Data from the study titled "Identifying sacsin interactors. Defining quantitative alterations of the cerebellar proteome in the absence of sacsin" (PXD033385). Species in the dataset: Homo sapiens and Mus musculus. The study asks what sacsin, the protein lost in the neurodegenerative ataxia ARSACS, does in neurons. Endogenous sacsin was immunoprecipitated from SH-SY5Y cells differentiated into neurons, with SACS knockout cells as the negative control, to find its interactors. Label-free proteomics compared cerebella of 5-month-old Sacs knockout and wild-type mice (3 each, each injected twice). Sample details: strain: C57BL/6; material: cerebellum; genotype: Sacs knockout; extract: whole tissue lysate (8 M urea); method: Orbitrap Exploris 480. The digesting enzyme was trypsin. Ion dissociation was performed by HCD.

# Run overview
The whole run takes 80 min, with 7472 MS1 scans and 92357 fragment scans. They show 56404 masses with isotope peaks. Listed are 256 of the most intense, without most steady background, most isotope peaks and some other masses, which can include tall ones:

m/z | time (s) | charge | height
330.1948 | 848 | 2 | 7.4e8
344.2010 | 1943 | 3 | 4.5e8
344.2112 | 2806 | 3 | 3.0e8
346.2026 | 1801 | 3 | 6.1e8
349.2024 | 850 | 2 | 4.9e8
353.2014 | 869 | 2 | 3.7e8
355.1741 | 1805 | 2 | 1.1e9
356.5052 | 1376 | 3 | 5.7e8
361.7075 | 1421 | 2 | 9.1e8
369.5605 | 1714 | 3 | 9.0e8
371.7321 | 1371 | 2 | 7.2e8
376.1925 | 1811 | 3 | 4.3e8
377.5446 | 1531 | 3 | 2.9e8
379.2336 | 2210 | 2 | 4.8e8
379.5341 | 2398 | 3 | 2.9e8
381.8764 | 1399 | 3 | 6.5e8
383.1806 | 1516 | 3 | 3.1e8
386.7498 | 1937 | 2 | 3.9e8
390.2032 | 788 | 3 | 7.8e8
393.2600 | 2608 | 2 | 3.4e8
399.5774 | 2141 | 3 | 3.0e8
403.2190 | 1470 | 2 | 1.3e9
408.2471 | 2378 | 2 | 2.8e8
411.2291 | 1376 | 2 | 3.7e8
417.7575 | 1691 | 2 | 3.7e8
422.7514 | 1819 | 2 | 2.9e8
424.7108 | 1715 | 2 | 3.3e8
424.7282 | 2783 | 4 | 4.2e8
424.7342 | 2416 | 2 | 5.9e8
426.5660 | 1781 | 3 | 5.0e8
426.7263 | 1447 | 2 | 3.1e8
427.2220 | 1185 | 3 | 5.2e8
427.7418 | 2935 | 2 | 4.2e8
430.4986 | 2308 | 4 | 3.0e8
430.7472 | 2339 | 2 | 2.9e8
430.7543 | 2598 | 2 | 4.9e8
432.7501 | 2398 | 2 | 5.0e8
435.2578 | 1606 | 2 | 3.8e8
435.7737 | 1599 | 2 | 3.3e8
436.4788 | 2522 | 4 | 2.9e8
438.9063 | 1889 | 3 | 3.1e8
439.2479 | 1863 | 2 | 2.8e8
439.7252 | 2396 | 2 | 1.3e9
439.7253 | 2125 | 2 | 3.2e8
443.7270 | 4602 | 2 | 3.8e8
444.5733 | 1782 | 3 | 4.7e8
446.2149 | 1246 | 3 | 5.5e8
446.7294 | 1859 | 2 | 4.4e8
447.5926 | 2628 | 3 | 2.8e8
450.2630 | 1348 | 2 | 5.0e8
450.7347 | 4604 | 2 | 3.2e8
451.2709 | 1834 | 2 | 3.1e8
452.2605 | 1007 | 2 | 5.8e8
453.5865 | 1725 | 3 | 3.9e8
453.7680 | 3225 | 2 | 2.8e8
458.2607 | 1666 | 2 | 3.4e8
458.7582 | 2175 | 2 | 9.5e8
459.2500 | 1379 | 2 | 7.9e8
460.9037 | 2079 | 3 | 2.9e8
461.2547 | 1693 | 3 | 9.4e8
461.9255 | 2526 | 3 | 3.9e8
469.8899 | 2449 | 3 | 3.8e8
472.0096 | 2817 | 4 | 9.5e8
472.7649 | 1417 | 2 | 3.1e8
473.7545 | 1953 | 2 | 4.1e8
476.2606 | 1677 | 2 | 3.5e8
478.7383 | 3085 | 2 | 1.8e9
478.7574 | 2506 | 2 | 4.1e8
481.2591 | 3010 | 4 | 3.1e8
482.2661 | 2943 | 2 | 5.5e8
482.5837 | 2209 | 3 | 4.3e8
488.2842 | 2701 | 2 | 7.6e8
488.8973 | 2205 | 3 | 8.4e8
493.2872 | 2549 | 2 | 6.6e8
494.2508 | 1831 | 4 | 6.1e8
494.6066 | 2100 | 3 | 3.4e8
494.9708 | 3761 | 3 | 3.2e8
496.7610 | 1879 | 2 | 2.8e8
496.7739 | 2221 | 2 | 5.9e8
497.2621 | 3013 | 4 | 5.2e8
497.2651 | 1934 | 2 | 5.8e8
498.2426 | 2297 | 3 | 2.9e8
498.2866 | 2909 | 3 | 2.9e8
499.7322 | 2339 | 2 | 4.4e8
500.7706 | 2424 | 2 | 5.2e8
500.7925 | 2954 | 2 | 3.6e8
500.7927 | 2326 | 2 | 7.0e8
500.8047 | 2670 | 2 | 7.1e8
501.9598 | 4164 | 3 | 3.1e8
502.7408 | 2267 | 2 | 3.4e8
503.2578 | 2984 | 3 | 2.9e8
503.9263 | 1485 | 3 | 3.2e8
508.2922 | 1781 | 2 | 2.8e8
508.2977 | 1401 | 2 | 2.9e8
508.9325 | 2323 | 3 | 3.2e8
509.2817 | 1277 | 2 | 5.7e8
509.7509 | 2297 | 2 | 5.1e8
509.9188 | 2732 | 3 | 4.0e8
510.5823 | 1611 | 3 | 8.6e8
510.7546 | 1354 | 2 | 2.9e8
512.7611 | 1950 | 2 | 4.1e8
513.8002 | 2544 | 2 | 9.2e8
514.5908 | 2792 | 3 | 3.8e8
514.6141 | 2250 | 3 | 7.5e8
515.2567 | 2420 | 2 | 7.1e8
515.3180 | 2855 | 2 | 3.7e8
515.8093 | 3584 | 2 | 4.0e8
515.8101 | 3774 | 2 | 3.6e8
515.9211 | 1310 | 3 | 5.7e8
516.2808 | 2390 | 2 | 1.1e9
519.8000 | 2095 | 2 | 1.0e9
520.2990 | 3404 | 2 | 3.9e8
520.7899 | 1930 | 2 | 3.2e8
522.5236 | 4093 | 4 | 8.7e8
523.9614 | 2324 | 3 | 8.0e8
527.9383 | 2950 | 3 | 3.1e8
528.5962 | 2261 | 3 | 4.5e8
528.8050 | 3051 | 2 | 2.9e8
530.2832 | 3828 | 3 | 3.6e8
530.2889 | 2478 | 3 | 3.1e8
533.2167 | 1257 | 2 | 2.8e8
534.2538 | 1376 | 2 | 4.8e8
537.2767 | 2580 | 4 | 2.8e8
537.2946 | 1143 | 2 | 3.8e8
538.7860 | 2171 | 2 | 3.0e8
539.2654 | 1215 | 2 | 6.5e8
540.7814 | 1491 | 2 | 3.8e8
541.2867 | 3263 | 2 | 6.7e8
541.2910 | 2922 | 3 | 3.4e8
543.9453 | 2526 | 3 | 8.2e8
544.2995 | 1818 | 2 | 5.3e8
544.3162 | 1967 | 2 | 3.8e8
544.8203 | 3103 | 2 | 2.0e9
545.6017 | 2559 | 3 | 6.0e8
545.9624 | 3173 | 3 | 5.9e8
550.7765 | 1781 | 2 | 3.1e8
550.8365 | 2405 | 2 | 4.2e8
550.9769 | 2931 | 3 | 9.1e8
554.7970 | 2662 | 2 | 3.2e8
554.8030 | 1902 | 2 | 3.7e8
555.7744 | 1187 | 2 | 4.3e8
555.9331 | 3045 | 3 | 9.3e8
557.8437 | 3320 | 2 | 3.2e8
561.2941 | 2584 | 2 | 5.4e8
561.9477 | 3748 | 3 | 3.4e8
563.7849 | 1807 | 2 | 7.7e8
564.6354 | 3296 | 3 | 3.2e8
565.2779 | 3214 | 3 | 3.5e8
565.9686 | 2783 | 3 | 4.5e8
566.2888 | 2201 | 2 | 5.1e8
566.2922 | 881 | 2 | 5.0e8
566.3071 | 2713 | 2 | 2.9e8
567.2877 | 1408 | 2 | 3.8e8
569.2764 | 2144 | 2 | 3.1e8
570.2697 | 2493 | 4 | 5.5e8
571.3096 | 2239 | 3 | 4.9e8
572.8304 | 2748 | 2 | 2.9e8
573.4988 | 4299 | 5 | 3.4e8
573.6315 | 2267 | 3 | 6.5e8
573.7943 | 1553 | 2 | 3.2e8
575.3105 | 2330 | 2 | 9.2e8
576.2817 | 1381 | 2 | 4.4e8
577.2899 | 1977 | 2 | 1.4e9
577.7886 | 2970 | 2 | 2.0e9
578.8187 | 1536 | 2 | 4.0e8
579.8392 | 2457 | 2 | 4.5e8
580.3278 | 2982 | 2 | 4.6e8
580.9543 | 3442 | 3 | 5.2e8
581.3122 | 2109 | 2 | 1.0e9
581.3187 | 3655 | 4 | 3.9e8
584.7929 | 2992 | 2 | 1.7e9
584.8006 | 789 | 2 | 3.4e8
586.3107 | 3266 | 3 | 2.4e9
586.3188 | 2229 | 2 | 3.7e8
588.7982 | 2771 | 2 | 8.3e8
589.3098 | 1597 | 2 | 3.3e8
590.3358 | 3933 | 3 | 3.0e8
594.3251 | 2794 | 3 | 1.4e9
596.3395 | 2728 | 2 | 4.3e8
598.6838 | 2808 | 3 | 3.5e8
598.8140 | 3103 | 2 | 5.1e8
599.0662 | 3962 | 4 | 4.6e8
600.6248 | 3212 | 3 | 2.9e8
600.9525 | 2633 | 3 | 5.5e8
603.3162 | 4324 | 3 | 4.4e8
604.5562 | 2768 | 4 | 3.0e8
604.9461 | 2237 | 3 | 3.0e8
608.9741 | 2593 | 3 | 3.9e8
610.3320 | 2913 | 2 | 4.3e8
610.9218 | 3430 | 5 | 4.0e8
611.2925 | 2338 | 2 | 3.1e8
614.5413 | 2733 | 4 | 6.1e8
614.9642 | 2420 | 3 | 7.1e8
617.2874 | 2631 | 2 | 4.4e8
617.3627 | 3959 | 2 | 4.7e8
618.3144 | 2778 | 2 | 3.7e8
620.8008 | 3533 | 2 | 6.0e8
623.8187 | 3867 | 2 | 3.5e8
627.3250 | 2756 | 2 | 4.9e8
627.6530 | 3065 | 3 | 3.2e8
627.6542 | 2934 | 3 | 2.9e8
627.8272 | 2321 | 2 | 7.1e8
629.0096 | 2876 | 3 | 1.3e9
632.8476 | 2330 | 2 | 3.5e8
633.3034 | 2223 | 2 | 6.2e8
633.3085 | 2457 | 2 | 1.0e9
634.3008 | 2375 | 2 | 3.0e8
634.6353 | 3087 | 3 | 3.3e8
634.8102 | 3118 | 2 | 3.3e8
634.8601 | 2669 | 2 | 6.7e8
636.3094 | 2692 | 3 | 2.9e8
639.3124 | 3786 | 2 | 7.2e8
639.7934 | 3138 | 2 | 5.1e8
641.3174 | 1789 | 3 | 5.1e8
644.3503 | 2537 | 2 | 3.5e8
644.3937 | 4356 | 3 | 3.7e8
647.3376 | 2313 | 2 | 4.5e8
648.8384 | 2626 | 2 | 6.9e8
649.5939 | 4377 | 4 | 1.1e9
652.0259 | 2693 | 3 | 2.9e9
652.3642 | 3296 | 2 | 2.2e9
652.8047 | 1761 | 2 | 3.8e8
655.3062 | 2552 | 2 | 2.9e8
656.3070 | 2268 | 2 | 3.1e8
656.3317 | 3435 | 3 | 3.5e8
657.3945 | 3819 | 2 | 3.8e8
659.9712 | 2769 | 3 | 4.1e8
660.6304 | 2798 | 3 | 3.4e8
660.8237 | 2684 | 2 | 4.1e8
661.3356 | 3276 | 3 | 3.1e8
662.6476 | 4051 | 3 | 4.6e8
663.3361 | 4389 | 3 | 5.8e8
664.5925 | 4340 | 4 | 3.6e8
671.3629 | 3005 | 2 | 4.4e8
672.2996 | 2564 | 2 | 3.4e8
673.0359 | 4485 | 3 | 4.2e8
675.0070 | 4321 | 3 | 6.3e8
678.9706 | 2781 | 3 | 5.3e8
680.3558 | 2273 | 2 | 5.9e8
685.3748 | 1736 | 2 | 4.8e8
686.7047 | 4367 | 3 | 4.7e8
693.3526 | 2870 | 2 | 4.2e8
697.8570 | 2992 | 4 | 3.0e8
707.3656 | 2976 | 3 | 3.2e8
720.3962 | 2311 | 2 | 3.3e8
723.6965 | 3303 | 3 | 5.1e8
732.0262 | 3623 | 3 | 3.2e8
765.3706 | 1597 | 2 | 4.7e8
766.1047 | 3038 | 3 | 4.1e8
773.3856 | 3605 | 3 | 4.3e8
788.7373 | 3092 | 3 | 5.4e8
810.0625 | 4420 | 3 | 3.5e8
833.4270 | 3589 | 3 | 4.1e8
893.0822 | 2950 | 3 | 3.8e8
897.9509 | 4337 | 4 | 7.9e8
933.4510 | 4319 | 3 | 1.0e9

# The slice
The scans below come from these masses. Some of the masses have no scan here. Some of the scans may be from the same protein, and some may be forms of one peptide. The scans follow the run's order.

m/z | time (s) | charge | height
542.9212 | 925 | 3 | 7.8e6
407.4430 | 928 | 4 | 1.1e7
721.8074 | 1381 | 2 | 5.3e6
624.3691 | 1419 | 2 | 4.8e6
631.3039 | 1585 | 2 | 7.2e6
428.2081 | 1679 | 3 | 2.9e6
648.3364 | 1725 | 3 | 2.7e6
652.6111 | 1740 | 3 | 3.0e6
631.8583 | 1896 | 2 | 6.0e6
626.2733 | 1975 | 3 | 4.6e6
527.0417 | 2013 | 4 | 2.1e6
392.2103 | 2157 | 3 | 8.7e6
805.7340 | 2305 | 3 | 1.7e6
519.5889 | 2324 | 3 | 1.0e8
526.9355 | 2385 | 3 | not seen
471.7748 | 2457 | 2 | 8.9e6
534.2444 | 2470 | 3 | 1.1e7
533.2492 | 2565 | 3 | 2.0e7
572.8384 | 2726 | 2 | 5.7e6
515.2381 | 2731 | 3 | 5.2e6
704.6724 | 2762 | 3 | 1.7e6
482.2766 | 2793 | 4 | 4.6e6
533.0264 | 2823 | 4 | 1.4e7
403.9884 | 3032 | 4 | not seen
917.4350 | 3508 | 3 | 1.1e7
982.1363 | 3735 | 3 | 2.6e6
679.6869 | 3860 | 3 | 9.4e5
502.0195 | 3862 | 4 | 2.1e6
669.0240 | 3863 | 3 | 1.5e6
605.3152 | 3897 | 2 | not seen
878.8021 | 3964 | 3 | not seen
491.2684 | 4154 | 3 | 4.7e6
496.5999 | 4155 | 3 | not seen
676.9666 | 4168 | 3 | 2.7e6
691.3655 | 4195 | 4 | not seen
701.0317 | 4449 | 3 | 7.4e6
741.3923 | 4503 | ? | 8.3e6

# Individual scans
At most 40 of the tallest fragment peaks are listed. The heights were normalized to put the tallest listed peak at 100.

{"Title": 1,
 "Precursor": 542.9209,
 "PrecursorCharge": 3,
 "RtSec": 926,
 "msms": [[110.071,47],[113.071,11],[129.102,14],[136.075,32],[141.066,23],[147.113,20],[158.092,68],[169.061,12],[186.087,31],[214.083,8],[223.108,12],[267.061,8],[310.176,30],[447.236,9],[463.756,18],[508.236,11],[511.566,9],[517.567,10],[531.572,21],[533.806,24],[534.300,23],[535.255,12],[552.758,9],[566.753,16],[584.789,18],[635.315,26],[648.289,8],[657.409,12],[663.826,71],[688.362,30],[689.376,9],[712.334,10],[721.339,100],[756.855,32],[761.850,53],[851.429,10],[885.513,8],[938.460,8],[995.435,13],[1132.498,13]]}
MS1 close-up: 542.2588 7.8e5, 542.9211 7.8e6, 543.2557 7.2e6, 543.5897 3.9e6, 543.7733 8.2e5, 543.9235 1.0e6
Peak labels:
110.07: H immonium
129.10: y1-H2O+
136.08: Y immonium
147.11: y1+
158.09: a2+
169.06: b2-NH3+
186.09: b2+
310.18: y2+
447.24: y3+
535.26: y8++
584.79: y9++
635.32: y5+
663.83: y11++
712.33: y12-H2O++
721.34: y12++
756.86: y13++
Suggested sequence: NADGTVRYDSTHYK
Assignment confidence: 99%

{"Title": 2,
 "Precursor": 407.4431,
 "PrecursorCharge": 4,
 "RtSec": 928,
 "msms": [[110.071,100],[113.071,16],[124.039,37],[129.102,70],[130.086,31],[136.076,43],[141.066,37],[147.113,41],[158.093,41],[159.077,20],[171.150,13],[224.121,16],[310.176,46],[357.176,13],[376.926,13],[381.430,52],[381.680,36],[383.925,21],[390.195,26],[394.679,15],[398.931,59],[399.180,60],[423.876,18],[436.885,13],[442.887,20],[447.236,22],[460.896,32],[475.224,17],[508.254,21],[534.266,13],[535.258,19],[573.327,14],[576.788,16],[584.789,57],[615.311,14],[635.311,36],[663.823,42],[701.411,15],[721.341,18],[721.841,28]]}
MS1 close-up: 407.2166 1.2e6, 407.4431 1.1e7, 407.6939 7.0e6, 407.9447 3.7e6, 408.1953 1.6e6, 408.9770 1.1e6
Same neutral mass as scan 1, at another charge and at about the same time. Recurring here: that scan's y1+, y2+, y3+, y5+, y8++, y9++, y11++ and y12++.
Peak labels:
110.07: H immonium
129.10: y1-H2O+
130.09: y1-NH3+
136.08: Y immonium
141.07: int(GT-H2O)
147.11: y1+
158.09: a2+
159.08: int(GT)
224.12: y3++
310.18: y2+
357.18: y8+++
390.20: y9+++
423.88: y10+++
442.89: y11+++
447.24: y3+
534.27: int(VRYD)
535.26: y8++
584.79: y9++
635.31: y5+
663.82: y11++
721.34: y12++
721.84: y12++ M+1
Suggested sequence: NADGTVRYDSTHYK
Assignment confidence: 99%

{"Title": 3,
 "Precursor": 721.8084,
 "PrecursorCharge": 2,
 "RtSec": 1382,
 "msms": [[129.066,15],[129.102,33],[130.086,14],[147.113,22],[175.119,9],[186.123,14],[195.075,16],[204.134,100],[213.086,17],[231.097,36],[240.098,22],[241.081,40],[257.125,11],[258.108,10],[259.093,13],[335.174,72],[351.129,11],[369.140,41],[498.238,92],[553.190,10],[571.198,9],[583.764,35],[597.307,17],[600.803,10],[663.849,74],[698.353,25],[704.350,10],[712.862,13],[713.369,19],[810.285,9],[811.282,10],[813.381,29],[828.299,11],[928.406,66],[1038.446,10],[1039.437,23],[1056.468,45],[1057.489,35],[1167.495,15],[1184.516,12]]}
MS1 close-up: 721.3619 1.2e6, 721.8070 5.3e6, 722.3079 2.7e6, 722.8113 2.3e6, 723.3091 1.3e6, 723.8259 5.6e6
Peak labels:
129.10: y1-H2O+
130.09: y1-NH3+
147.11: y1+
186.12: y2-H2O+
204.13: y2+
231.10: a2+
240.10: int(EQ-H2O)
241.08: b2-H2O+
257.13: int(QQ)
258.11: int(EQ)
259.09: b2+
335.17: y3+
369.14: b3-H2O+
498.24: y4+
583.76: y10-H2O++
597.31: y5+
698.35: y6+
813.38: y7+
828.30: b7-H2O+
928.41: y8+
1038.45: y9-H2O+
1039.44: y9-NH3+
1056.47: y9+
1167.50: y10-NH3+
1184.52: y10+
Suggested sequence: EEQQDDTVYMGK
Assignment confidence: 99%

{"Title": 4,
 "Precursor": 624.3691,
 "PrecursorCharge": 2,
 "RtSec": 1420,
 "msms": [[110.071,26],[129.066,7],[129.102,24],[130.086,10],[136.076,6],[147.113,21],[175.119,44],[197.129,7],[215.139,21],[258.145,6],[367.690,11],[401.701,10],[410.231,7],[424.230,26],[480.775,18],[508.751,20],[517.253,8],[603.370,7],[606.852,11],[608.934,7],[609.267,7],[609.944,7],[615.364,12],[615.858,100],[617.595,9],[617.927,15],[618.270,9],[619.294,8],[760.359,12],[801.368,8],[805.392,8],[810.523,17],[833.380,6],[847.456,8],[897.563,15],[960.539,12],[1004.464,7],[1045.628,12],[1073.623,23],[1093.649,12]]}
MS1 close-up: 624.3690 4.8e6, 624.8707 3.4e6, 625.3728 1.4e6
Peak labels:
110.07: H immonium
175.12: y1+
367.69: b7++
424.23: b8++
480.78: b9++
615.36: precursor-H2O++
615.86: precursor-NH3++
810.52: y7+
847.46: b8+
897.56: y8+
960.54: b9+
1045.63: a10+
1073.62: b10+
1093.65: y10-NH3+
Suggested sequence: HGRSPAQILLR
Assignment confidence: 99%

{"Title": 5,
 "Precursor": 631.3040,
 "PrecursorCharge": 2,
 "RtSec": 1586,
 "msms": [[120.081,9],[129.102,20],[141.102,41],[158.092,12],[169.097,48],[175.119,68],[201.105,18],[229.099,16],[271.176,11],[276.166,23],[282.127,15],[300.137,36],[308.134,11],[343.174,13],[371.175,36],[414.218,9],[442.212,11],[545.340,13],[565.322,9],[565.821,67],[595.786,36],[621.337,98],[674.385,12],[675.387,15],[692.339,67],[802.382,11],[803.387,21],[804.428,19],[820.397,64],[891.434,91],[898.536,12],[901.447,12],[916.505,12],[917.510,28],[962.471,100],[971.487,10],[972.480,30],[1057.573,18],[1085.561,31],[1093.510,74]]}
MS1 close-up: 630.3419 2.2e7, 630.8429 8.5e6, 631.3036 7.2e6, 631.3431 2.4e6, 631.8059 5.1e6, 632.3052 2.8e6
Peak labels:
141.10: a2+
158.09: y1-NH3+
169.10: b2+
175.12: y1+
201.11: int(PM-CO)
229.10: int(PM)
276.17: y2+
282.13: b3-H2O+
300.14: b3+
371.18: b4+
414.22: a5+
442.21: b5+
595.79: y11++
692.34: y6+
802.38: y7-H2O+
820.40: y7+
891.43: y8+
962.47: y9+
1093.51: y10+
Suggested sequence: APMAAQGMVETR
Assignment confidence: 99%
Likely co-fragmented peptide: EGRLEESVALR/2 at m/z 629.84, with b3+ 343.17, y5+ 545.34, y6+ 674.39, y8+ 916.51

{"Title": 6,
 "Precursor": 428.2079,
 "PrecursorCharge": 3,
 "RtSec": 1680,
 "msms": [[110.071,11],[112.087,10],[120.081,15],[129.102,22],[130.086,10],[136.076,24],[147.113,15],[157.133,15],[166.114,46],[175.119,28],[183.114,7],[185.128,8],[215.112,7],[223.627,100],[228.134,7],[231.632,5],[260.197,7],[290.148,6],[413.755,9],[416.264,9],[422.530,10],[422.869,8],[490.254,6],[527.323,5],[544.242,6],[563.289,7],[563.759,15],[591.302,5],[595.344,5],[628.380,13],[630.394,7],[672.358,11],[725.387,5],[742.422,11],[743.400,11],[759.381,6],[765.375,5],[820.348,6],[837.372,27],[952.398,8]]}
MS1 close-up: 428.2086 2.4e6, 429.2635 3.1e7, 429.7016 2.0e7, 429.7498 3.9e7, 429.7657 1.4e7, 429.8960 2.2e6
Peak labels:
112.09: R-NH3 immonium
120.08: F immonium
166.11: y2++
175.12: y1+
215.11: y3-NH3++
223.63: y3++
422.53: precursor-NH3+++
490.25: b3+
544.24: y4-NH3+
563.76: y8++
591.30: b4+
820.35: b6-NH3+
837.37: b6+
952.40: b7+
Suggested sequence: RWFTMDDRR
Assignment confidence: 99%

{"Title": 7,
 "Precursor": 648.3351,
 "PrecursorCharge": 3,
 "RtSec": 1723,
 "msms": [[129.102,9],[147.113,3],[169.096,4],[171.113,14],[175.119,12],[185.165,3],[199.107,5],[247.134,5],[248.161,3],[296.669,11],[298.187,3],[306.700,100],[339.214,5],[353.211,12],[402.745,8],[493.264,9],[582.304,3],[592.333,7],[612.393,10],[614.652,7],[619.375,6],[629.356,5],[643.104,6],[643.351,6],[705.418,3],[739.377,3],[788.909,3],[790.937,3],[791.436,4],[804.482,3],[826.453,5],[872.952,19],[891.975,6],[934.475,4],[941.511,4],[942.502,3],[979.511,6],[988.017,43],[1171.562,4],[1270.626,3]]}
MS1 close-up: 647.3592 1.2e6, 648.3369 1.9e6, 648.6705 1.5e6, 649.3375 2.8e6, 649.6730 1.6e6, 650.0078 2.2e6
Peak labels:
129.10: y1-H2O+
147.11: y1+
171.11: a2+
199.11: b2+
248.16: y2+
582.30: y16+++
614.65: y17+++
739.38: y13++
788.91: y14++
872.95: y16++
934.48: y8+
Suggested sequence: TPPAVATDQKLEESEVTK
Assignment confidence: 90%
Likely co-fragmented peptide: QRAHVIVMAATNRPNSIDPALRR/4 at m/z 647.36, with y1+ 175.12, b4+ 493.26, b5+ 592.33, y5+ 612.39, b6+ 705.42, b7+ 804.48

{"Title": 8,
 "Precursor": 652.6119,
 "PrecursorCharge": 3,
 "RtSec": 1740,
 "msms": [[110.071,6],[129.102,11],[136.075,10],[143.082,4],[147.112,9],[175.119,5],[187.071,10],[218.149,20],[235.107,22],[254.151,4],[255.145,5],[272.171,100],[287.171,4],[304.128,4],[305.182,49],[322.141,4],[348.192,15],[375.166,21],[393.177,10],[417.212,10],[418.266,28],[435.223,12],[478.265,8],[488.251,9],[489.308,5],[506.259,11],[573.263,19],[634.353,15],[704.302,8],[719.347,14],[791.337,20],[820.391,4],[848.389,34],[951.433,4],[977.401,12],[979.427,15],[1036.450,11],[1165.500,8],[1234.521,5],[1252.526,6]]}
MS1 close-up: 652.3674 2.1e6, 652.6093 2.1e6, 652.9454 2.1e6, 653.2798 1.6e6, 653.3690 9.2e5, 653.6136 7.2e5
Peak labels:
136.08: Y immonium
175.12: y1+
187.07: int(GE)
255.15: y2-NH3+
272.17: y2+
573.26: y5+
704.30: y6+
719.35: b6+
791.34: y7+
820.39: a7+
848.39: b7+
951.43: a8+
977.40: y9+
979.43: b8+
1036.45: b9+
1165.50: b10+
1234.52: b11-H2O+
1252.53: b11+
Suggested sequence: VRGQYDEMGESMADDPR
Assignment confidence: 99%

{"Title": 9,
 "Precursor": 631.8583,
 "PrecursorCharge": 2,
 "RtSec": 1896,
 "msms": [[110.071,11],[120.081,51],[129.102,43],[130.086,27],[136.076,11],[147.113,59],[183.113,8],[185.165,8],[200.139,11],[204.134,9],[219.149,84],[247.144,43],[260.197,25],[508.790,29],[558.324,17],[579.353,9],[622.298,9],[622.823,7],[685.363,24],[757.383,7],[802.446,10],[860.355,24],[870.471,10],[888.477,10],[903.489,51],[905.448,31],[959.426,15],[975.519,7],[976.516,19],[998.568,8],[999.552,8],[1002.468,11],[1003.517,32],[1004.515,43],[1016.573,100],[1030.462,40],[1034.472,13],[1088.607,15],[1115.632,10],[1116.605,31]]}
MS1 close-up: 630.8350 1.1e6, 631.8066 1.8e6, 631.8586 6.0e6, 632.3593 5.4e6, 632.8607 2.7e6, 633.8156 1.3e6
Peak labels:
120.08: F immonium
129.10: y1-H2O+
130.09: y1-NH3+
147.11: y1+
219.15: a2+
247.14: b2+
260.20: y2+
508.79: y9++
558.32: y10++
802.45: y7+
903.49: y8+
975.52: a9+
998.57: y9-H2O+
999.55: y9-NH3+
1003.52: b9+
1016.57: y9+
1088.61: a10+
1115.63: y10+
1116.61: b10+
Suggested sequence: FVLTEREGALK
Assignment confidence: 99%

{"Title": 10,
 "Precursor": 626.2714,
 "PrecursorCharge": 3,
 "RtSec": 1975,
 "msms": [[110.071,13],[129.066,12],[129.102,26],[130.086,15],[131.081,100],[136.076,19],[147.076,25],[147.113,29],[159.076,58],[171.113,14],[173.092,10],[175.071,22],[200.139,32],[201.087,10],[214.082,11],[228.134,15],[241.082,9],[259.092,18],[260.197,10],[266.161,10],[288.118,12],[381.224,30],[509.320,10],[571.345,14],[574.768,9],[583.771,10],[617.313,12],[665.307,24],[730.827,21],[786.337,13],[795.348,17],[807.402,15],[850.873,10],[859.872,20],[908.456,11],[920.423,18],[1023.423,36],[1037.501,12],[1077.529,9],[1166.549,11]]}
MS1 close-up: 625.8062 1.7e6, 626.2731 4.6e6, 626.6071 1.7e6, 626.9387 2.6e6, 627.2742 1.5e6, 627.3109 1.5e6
Peak labels:
110.07: H immonium
129.10: y1-H2O+
130.09: y1-NH3+
131.08: a2+
136.08: Y immonium
147.11: y1+
159.08: b2+
173.09: int(AE-CO)
201.09: int(AE)
241.08: int(EE-H2O)
259.09: int(EE)
266.16: y2-H2O+
288.12: b3+
381.22: y3+
509.32: y4+
574.77: y9-H2O++
583.77: y9++
665.31: y10++
730.83: y11++
786.34: y12-H2O++
795.35: y12++
850.87: y13-H2O++
859.87: y13++
908.46: y7+
1037.50: y8+
1166.55: y9+
Suggested sequence: SAEEMYEEMMHKPHK
Assignment confidence: 99%

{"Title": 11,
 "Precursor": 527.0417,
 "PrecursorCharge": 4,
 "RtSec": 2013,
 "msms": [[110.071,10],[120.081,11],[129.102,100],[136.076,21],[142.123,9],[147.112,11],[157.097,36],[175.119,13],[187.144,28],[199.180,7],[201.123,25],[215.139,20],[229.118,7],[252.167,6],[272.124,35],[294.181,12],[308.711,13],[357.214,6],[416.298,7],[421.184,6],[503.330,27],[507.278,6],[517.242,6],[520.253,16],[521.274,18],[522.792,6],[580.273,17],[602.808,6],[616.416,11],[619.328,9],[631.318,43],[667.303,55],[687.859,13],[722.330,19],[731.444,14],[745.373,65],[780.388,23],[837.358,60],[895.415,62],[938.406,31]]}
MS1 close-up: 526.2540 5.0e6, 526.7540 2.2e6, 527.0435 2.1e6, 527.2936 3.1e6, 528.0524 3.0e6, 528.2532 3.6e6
Peak labels:
136.08: Y immonium
175.12: y1+
252.17: y4++
308.71: y5++
416.30: y3+
503.33: y4+
521.27: b10++
602.81: b11++
616.42: y5+
631.32: b12++
687.86: b13++
731.44: y6+
745.37: b14++
Suggested sequence: SRPSSRPSSVYGLDLSIKR
Assignment confidence: 90%
Likely co-fragmented peptide: GVDLSGNDFK/2 at m/z 526.25, with y1+ 147.11, b2+ 157.10, b3+ 272.12, y2+ 294.18, y5+ 580.27, y6+ 667.30, y7+ 780.39, y8+ 895.42

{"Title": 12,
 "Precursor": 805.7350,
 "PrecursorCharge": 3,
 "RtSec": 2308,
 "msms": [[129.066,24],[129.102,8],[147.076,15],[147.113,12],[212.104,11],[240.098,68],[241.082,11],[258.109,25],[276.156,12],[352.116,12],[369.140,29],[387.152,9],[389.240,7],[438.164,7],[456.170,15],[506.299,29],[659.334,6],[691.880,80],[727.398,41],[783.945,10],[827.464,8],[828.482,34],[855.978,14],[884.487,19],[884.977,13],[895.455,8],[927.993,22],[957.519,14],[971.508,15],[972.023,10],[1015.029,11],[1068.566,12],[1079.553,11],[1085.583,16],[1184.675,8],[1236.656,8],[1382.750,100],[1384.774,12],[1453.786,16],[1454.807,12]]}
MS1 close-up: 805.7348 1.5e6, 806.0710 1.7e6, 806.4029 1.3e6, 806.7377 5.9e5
Peak labels:
129.10: y1-H2O+
147.11: y1+
240.10: b2-H2O+
241.08: b2-NH3+
258.11: b2+
276.16: y2+
369.14: b3-H2O+
387.15: b3+
389.24: y3+
456.17: b4-H2O+
691.88: y12++
727.40: y13++
783.95: y14++
827.46: y15++
828.48: y7+
855.98: y16++
884.49: y17++
927.99: y18++
957.52: y8+
971.51: y19++
1015.03: y20++
1068.57: y9-NH3+
1079.55: y21++
1085.58: y9+
1184.68: y10+
1382.75: y12+
1453.79: y13+
Suggested sequence: EQESSSGGSLAPTVQEPKDVLEK
Assignment confidence: 99%

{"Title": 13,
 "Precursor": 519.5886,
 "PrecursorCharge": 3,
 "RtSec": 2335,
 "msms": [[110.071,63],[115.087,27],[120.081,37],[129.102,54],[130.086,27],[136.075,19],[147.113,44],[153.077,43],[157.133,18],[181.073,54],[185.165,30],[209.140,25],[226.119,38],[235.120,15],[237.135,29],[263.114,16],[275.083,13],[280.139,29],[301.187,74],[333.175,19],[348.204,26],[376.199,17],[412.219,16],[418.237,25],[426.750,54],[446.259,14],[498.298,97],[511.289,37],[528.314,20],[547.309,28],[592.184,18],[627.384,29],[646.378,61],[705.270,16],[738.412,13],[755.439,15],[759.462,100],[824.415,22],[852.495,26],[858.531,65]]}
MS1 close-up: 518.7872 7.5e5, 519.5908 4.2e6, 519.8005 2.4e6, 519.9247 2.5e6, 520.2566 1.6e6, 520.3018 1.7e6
Peak labels:
129.10: y1-H2O+
130.09: y1-NH3+
147.11: y1+
275.08: int(C(cam)GG)
301.19: y3+
412.22: y4-NH3+
418.24: y8-NH3++
426.75: y8++
511.29: y5-NH3+
528.31: y5+
592.18: b6+
627.38: y6+
705.27: b7+
738.41: y7-NH3+
755.44: y7+
852.50: y8+
Suggested sequence: MADC(cam)GGLPQVVQPGK
Assignment confidence: 99%

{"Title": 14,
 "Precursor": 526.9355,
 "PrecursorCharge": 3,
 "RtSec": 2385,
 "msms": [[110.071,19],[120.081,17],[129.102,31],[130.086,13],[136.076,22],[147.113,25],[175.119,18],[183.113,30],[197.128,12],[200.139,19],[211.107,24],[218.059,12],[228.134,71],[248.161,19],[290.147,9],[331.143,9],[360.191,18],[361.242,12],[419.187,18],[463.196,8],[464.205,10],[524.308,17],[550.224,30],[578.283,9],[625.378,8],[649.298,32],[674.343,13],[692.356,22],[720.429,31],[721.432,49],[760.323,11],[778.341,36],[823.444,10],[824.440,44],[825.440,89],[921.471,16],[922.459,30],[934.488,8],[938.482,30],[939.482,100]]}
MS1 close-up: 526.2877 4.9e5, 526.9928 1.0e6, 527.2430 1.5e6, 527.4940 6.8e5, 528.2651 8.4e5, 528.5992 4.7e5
Peak labels:
110.07: H immonium
120.08: F immonium
129.10: y1-H2O+
130.09: y1-NH3+
136.08: Y immonium
147.11: y1+
Suggested sequence: ERYSDFVVHEIGK
Assignment confidence: 60%
Alternatives: SPPGSSKTTM(ox)IDTLK (10%)

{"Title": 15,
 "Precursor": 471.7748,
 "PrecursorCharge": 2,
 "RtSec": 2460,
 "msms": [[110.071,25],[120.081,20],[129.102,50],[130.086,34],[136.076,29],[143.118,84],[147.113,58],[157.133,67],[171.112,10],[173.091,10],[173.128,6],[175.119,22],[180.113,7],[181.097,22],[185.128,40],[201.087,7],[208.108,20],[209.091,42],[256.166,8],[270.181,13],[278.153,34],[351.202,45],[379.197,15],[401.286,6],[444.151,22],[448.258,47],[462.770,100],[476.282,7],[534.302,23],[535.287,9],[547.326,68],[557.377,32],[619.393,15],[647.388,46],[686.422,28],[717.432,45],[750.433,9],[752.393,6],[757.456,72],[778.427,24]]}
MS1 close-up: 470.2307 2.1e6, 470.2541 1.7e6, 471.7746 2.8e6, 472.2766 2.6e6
Peak labels:
129.10: y1-H2O+
130.09: y1-NH3+
143.12: int(GI-CO)
147.11: y1+
171.11: int(GI)
208.11: b2-H2O+
209.09: b2-NH3+
270.18: int(GIV)
278.15: y2+
379.20: b4-NH3+
448.26: y4+
462.77: precursor-H2O++
534.30: b6-H2O+
535.29: b6-NH3+
547.33: y5+
647.39: b7-H2O+
717.43: y7+
778.43: b8-H2O+
Suggested sequence: QPGIVGLMK
Assignment confidence: 99%
Likely co-fragmented peptide: ALAEGVLLR/2 at m/z 471.29, with y1+ 175.12, b2+ 185.13, b3+ 256.17, y3+ 401.29, y5+ 557.38, y6+ 686.42, y7+ 757.46

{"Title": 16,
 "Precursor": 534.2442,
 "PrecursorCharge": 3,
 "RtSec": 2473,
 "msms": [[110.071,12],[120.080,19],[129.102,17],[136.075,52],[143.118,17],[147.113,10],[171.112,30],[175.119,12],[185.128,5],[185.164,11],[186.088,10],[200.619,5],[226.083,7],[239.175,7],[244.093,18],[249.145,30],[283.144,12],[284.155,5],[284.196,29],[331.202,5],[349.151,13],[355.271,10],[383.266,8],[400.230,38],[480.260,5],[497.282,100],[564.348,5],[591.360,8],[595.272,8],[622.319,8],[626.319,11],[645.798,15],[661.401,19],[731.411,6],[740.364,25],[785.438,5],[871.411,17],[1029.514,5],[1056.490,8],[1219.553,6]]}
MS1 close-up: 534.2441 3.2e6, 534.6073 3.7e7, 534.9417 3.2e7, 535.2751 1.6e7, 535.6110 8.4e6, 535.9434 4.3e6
Peak labels:
110.07: H immonium
120.08: F immonium
136.08: Y immonium
175.12: y1+
283.14: a2+
591.36: y5+
595.27: y10++
645.80: y11++
785.44: y7+
1029.51: y9+
Suggested sequence: YFTC(cam)DEGHGIFVR
Assignment confidence: 99%
Likely co-fragmented peptide: VALVYGQMNEPPGAR/3 at m/z 534.61, with b2+ 171.11, b3+ 284.20, b4+ 383.27, y4+ 400.23, y5+ 497.28, b7+ 731.41, y7+ 740.36, y8+ 871.41, y10+ 1056.49, y11+ 1219.55

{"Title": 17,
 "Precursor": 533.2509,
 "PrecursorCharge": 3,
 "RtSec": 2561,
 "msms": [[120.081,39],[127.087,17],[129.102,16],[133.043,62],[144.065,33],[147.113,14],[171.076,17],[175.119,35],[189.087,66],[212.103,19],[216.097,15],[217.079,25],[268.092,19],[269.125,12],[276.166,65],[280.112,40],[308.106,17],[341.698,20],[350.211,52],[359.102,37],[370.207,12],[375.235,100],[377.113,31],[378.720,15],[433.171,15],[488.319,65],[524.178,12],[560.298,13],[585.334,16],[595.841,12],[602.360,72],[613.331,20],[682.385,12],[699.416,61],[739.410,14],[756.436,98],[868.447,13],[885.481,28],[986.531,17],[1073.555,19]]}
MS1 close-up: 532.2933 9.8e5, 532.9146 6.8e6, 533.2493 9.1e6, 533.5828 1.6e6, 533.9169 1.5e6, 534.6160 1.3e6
Peak labels: nothing assigned
Suggested sequence: no reliable match

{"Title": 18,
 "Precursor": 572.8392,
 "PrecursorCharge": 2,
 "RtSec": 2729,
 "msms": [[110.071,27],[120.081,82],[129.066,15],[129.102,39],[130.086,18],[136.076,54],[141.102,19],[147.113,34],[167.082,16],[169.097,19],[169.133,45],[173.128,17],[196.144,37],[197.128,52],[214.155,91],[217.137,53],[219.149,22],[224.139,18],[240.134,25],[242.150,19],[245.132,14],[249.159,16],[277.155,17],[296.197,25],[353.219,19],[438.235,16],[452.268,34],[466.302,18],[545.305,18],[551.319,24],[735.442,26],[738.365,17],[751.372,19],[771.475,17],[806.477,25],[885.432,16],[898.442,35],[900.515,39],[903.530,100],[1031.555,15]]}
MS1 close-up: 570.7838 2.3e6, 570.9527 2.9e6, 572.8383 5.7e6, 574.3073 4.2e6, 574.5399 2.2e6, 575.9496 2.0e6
Peak labels:
129.10: y1-H2O+
130.09: y1-NH3+
136.08: Y immonium
147.11: y1+
214.16: a2+
224.14: b2-H2O+
240.13: int(PAA)
242.15: b2+
353.22: int(LPAA)
438.24: y3+
452.27: y8++
466.30: int(PAAIL)
551.32: y4+
735.44: y6+
806.48: y7+
903.53: y8+
Suggested sequence: QLPAAILYQK
Assignment confidence: 99%

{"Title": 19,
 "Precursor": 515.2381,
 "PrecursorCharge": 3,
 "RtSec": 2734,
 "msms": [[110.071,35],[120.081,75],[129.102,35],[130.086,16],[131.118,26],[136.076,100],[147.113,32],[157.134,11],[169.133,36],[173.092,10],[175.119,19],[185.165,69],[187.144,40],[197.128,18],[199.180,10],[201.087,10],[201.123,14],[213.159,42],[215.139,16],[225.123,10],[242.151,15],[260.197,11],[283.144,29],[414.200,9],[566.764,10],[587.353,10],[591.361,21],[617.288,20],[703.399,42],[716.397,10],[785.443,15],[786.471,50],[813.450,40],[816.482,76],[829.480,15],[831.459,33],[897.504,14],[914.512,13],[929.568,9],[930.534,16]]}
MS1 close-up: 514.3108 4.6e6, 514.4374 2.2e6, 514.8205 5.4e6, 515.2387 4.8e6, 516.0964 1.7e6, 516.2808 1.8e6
Relative to scan 16, this peptide measures about 57.02 Da lighter. Recurring here: that scan's y1+, y5+ and y7+. Shifted by that mass, divided by the ion's charge: that scan's y10++ to 566.76, y11++ to 617.29.
Peak labels:
110.07: H immonium
120.08: F immonium
136.08: Y immonium
175.12: y1+
283.14: a2+
566.76: y10++
591.36: y5+
617.29: y11++
785.44: y7+
Suggested sequence: YFTCDEGHGIFVR
Assignment confidence: 90%

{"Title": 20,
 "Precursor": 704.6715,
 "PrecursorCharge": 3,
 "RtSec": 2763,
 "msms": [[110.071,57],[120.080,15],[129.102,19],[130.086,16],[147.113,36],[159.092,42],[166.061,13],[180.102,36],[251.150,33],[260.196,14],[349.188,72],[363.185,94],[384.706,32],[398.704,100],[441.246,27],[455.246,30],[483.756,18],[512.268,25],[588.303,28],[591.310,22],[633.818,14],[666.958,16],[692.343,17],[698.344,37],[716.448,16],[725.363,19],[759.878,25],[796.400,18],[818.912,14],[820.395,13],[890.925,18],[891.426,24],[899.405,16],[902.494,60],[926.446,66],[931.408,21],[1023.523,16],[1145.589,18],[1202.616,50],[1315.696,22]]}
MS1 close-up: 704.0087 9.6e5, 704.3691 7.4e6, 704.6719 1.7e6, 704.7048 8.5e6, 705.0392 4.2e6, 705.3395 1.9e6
Against scan 5, this peptide measures about 850.40 Da heavier. Recurring here: scan 5's y6+, y7+ and y8+.
Peak labels:
120.08: F immonium
692.34: y6+
759.88: y14++
820.40: y7+
890.93: y16++
891.43: y8+
926.45: y17++
Suggested sequence: LM(ox)AFDTRAPMAAQGMVETR
Assignment confidence: 90%
Likely co-fragmented peptide: FRHFHALGGWGELQNTIK/3 at m/z 704.37, with y1+ 147.11, y2+ 260.20, b4+ 588.30, b5+ 725.36, b6+ 796.40, y8+ 902.49, b9+ 1023.52, y10+ 1145.59, y11+ 1202.62, y12+ 1315.70

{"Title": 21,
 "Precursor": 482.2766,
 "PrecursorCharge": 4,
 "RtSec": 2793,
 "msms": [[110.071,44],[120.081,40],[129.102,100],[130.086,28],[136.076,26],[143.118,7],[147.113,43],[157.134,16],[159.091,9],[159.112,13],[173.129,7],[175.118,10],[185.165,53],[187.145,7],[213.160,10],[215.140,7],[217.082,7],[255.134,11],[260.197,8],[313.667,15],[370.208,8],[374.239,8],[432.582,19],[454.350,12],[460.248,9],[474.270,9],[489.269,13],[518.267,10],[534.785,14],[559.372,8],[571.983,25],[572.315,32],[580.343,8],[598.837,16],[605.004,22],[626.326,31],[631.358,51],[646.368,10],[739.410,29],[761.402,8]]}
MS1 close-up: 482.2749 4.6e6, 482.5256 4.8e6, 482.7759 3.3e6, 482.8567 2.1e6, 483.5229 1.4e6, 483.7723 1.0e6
Peak labels:
110.07: H immonium
120.08: F immonium
129.10: y1-H2O+
130.09: y1-NH3+
147.11: y1+
185.17: a2+
187.15: int(TI-CO)
213.16: b2+
215.14: int(TI)
217.08: int(DT)
260.20: y2+
313.67: y5++
370.21: y6++
374.24: y3+
432.58: y11+++
489.27: y4+
534.79: y9++
571.98: y14+++
572.32: y14+++ M+1
598.84: y10++
605.00: y15+++
626.33: y5+
631.36: b5+
739.41: y6+
Suggested sequence: LVFRDVKDTILHDNLK
Assignment confidence: 99%

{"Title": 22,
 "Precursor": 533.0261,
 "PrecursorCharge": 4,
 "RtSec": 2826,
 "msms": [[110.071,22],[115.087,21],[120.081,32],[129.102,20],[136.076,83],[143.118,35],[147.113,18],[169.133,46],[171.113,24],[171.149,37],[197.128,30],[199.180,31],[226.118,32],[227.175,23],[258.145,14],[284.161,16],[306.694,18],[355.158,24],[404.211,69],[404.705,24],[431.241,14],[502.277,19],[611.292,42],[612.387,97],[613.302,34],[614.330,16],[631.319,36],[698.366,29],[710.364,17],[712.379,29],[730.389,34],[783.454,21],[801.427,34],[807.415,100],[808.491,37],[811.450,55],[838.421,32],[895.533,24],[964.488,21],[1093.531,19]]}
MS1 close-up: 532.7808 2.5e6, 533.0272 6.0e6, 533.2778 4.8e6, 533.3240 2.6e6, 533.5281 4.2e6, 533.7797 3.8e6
Peak labels:
110.07: H immonium
120.08: F immonium
129.10: y1-H2O+
136.08: Y immonium
143.12: int(AV-CO)
147.11: y1+
171.11: int(AV)
171.15: a2+
226.12: int(PQ)
355.16: int(PQE)
431.24: y3+
502.28: y4+
611.29: y10++
613.30: y5-H2O+
631.32: y5+
698.37: b6+
710.36: precursor+++
712.38: y6-H2O+
730.39: y6+
783.45: a7+
801.43: y7+
811.45: b7+
964.49: y8+
1093.53: y9+
Suggested sequence: VVDRPMLPQEYAVEAHFK
Assignment confidence: 99%

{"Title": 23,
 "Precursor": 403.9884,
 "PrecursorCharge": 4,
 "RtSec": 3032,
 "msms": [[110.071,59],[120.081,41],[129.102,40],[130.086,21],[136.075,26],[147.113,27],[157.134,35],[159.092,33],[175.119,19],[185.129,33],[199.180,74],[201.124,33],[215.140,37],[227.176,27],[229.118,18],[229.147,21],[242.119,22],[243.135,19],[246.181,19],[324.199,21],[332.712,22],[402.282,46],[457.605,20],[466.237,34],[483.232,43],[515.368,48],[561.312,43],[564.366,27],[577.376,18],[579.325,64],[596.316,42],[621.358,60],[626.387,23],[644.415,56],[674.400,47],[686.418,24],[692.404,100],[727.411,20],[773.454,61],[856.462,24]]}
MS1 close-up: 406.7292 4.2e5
Peak labels:
129.10: y1-H2O+
130.09: y1-NH3+
147.11: y1+
215.14: a2+
243.14: b2+
402.28: y3+
457.61: y11+++
515.37: y4+
596.32: b5-H2O+
644.42: y5+
727.41: b6+
773.45: y6+
Suggested sequence: IETNRLLEELVRK
Assignment confidence: 99%

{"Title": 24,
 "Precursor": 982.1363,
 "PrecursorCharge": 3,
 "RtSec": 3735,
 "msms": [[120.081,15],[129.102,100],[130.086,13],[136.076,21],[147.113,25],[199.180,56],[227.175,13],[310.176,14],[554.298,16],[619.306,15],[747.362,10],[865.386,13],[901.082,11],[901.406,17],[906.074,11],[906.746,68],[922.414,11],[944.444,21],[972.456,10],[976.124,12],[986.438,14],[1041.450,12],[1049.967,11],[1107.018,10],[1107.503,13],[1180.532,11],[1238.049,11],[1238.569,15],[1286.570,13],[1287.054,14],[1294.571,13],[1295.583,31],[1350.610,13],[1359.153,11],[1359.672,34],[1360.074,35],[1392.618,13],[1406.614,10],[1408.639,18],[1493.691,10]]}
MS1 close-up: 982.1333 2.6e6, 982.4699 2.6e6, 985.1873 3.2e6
Peak labels: nothing assigned
Suggested sequence: unknown

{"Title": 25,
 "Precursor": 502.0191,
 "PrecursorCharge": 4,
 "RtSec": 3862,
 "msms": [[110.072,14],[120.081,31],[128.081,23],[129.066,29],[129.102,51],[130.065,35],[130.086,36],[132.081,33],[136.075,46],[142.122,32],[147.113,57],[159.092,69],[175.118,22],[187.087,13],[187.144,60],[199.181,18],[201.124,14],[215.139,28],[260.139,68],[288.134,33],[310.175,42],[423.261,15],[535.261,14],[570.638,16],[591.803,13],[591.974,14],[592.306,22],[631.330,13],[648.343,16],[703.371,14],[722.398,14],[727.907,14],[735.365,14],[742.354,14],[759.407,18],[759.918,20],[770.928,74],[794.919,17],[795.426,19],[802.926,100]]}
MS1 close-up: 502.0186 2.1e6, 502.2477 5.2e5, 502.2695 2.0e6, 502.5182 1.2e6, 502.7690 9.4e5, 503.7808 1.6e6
Peak labels:
110.07: H immonium
129.10: y1-H2O+
130.09: y1-NH3+
136.08: Y immonium
147.11: y1+
159.09: W immonium
187.14: a2+
201.12: int(SI)
215.14: b2+
260.14: int(TW-CO)
288.13: int(TW)
310.18: y2+
423.26: y3+
631.33: y15+++
735.37: b12++
759.41: y12++
770.93: y13-CH4SO++
802.93: y13++
Suggested sequence: ITWSIIREHM(ox)GEILYK
Assignment confidence: 99%

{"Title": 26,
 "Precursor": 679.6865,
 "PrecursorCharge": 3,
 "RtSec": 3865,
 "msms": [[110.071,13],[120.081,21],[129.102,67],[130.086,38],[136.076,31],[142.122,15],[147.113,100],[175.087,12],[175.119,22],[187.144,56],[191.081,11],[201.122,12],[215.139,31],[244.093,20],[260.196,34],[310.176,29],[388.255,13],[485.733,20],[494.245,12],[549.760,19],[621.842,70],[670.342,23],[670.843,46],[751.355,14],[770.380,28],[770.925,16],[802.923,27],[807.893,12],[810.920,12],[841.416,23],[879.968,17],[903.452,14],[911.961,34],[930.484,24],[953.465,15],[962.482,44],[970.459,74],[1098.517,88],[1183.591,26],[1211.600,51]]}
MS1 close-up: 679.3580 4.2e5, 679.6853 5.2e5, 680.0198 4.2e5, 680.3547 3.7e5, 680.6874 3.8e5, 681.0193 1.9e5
Peak labels:
110.07: H immonium
129.10: y1-H2O+
130.09: y1-NH3+
136.08: Y immonium
147.11: y1+
187.14: a2+
215.14: b2+
310.18: y2+
751.36: b12++
770.93: y13-CH4SO++
802.92: y13++
807.89: b13++
903.45: y14-NH3++
911.96: y14++
930.48: y15-CH4SO++
962.48: y15++
Suggested sequence: ITW(diox)SIIREHM(ox)GEILYK
Assignment confidence: 35%

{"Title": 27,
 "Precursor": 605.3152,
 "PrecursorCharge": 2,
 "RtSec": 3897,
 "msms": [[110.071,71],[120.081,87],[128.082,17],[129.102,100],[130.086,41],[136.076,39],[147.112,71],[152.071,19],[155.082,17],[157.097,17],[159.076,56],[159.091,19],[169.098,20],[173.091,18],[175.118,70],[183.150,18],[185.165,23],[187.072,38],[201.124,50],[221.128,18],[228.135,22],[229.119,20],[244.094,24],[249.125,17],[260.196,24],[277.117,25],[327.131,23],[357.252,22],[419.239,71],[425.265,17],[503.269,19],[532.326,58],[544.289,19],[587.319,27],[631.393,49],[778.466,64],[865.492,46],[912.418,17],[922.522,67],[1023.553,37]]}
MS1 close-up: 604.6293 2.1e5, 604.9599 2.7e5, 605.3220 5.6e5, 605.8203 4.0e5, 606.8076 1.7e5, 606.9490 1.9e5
Peak labels:
120.08: F immonium
155.08: int(AT-H2O)
159.08: a2+
173.09: int(AT)
175.12: y1+
187.07: b2+
327.13: b4-H2O+
419.24: y3+
532.33: y4+
631.39: y5+
778.47: y6+
865.49: y7+
922.52: y8+
1023.55: y9+
Suggested sequence: DATGSFVLPFR
Assignment confidence: 99%

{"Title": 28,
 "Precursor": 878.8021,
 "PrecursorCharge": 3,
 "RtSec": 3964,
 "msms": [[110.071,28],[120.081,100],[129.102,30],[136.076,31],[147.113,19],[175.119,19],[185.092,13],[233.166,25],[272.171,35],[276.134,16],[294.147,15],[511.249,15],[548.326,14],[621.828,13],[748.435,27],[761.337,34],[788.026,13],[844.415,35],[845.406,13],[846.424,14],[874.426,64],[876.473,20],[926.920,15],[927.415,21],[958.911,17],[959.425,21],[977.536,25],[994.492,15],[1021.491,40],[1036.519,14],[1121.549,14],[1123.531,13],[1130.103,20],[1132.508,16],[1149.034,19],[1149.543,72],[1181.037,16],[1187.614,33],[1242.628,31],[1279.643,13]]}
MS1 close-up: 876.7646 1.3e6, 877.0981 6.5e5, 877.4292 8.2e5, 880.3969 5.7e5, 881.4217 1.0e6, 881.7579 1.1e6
Peak labels:
120.08: F immonium
136.08: Y immonium
175.12: y1+
233.17: a2+
272.17: y2+
548.33: y4+
621.83: b11++
748.44: y6+
977.54: y8+
1130.10: y20++
1187.61: y21++
1242.63: b11+
1279.64: y11+
Suggested sequence: IFDGIQRPLSDISSQTQSIYIPR
Assignment confidence: 90%

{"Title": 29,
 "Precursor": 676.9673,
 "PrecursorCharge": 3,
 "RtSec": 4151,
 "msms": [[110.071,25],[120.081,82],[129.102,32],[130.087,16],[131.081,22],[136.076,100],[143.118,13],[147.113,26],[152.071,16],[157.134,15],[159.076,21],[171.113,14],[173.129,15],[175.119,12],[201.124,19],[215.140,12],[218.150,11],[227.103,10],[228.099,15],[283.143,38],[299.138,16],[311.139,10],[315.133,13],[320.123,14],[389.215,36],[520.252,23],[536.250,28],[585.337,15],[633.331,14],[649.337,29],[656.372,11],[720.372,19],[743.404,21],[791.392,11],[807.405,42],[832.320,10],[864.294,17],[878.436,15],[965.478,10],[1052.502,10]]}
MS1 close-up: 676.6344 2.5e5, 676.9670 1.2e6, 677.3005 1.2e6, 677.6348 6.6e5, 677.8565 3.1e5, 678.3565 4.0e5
Peak labels: nothing assigned
Suggested sequence: unknown

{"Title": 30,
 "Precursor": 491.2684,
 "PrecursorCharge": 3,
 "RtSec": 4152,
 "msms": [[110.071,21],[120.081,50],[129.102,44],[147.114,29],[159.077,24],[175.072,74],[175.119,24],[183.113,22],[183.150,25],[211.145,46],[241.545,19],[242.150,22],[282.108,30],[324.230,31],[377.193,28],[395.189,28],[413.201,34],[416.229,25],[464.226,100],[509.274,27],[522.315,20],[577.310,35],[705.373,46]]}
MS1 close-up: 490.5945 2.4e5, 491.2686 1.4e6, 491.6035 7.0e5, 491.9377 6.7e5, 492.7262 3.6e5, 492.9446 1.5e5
Peak labels:
159.08: int(SA)
175.07: a2+
175.12: y1+
211.15: int(PL)
242.15: int(LQ)
282.11: b3-H2O+
377.19: y3+
395.19: b4-H2O+
413.20: b4+
464.23: y4+
577.31: y5+
705.37: y6+
Suggested sequence: DSPLLLQQISAMR
Assignment confidence: 99%

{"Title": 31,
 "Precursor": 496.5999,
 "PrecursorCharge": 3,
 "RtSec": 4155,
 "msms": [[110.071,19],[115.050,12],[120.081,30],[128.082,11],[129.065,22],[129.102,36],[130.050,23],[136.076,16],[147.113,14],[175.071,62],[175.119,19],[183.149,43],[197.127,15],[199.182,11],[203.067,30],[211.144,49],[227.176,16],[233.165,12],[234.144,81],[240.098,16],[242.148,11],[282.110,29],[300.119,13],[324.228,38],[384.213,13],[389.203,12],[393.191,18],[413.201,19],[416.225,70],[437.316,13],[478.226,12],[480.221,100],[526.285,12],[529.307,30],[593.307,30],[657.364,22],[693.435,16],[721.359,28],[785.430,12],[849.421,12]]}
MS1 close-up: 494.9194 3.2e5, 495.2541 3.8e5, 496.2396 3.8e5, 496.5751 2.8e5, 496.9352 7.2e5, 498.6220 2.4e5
Compared with scan 30, this peptide measures about 15.99 Da heavier. Recurring here: scan 30's b4+ and y1+. Shifted by that mass: that scan's y3+ to 393.19, y4+ to 480.22, y5+ to 593.31, y6+ to 721.36.
Peak labels:
175.07: a2+
175.12: y1+
203.07: b2+
282.11: b3-H2O+
300.12: b3+
324.23: int(PLL)
393.19: y3+
413.20: b4+
416.23: y4-CH4SO+
480.22: y4+
526.29: b5+
529.31: y5-CH4SO+
593.31: y5+
657.36: y6-CH4SO+
721.36: y6+
785.43: y7-CH4SO+
849.42: y7+
Suggested sequence: DSPLLLQQISAM(ox)R
Assignment confidence: 99%

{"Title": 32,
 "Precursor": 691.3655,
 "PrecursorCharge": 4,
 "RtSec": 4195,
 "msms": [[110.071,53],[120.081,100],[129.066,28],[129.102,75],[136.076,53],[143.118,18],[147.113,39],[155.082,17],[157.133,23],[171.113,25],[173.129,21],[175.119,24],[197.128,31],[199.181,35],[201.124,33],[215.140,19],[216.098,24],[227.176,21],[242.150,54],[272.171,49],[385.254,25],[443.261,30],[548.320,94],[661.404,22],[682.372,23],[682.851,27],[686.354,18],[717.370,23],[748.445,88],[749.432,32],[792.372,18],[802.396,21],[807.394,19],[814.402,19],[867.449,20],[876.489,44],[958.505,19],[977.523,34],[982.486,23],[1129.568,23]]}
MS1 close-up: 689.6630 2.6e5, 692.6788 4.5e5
Compared with scan 28, the neutral mass is about 128.05 Da heavier. Recurring here: that scan's y1+, y2+, y4+, y6+ and y8+.
Peak labels:
120.08: F immonium
129.07: b2+
136.08: Y immonium
143.12: int(GI-CO)
171.11: int(GI)
173.13: int(LS-CO)
175.12: y1+
201.12: int(LS)
216.10: int(SQ)
242.15: b3+
272.17: y2+
385.25: y3+
548.32: y4+
661.40: y5+
748.45: y6+
802.40: b8+
876.49: y7+
958.51: b9+
977.52: y8+
Suggested sequence: GAIFDGIQRPLSDISSQTQSIYIPR
Assignment confidence: 99%

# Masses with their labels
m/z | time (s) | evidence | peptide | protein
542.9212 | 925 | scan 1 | NADGTVRYDSTHYK | Akr1a1
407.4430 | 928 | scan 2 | NADGTVRYDSTHYK | Akr1a1
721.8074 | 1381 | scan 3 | EEQQDDTVYMGK | Dctn1
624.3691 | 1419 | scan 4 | HGRSPAQILLR | Akr1a1
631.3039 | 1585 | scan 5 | APMAAQGMVETR | Gna13
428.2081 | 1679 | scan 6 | RWFTMDDRR | Adap1
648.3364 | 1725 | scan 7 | TPPAVATDQKLEESEVTK | Pclo
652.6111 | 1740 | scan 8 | VRGQYDEMGESMADDPR | Pclo
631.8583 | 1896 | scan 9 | FVLTEREGALK | Adap1
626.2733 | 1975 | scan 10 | SAEEMYEEMMHKPHK | Pclo
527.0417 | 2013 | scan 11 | SRPSSRPSSVYGLDLSIKR | Pclo
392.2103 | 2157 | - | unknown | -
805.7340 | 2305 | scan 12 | EQESSSGGSLAPTVQEPKDVLEK | Tmx3
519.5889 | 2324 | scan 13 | MADC(cam)GGLPQVVQPGK | Ndrg3
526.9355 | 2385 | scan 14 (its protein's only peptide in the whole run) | ERYSDFVVHEIGK (uncertain) | Pus7, if the peptide is right (rests on one peptide)
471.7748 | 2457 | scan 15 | QPGIVGLMK | Thyn1
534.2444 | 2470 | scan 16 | YFTC(cam)DEGHGIFVR | Dctn1
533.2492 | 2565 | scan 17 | unknown | -
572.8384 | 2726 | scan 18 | QLPAAILYQK | Pclo
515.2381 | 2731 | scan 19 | YFTCDEGHGIFVR | Dctn1
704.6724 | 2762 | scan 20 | LM(ox)AFDTRAPMAAQGMVETR | Gna13
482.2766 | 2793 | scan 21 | LVFRDVKDTILHDNLK | Gna13
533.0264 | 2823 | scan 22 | VVDRPMLPQEYAVEAHFK | Adap1
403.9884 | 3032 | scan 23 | IETNRLLEELVRK | Map3k5
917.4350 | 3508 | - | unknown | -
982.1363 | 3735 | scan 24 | unknown | -
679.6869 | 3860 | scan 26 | ITW(diox)SIIREHM(ox)GEILYK (only a guess) | Atp6v1a, if the peptide is right
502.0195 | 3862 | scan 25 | ITWSIIREHM(ox)GEILYK | Atp6v1a
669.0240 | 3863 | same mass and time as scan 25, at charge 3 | ITWSIIREHM(ox)GEILYK | Atp6v1a
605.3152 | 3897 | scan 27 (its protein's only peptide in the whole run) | DATGSFVLPFR | C9orf72 (rests on one peptide)
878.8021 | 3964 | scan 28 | IFDGIQRPLSDISSQTQSIYIPR | Atp6v1a
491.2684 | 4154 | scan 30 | DSPLLLQQISAMR | Dctn1
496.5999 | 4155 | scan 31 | DSPLLLQQISAM(ox)R | Dctn1
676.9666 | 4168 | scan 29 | unknown | -
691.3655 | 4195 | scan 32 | GAIFDGIQRPLSDISSQTQSIYIPR | Atp6v1a
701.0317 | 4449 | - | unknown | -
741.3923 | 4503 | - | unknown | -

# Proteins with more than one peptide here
- Scans 1, 2 and 4: 2 peptides of Aldo-keto reductase family 1 member A1 (Akr1a1, Q9JII6). These scans cover residues 128-141 and 241-251 of its 325 residues.
- Scans 3, 16, 19, 30 and 31: 3 peptides of Dynactin subunit 1 (Dctn1, O08788). These scans cover residues 78-90, 1089-1101 and 1239-1250 of its 1281 residues.
- Scans 5, 20 and 21: 3 peptides of Guanine nucleotide-binding protein subunit alpha-13 (Gna13, P27601). These scans cover residues 122-140 and 357-372 of its 377 residues.
- Scans 6, 9 and 22: 3 peptides of ArfGAP with dual PH domains 1 (Adap1, E9PY16). These scans cover residues 151-161, 273-281 and 354-371 of its 374 residues.
- Scans 7, 8, 10, 11 and 18: 5 peptides of Protein piccolo (Pclo, Q9QYX7). These scans cover residues 1120-1137, 1848-1862, 3348-3364, 4106-4115 and 4217-4235 of its 5068 residues.
- Scans 25, 28 and 32: 3 peptides of V-type proton ATPase catalytic subunit A (Atp6v1a, P50516). These scans cover residues 96-120 and 565-580 of its 617 residues. Scan 26 may belong here too.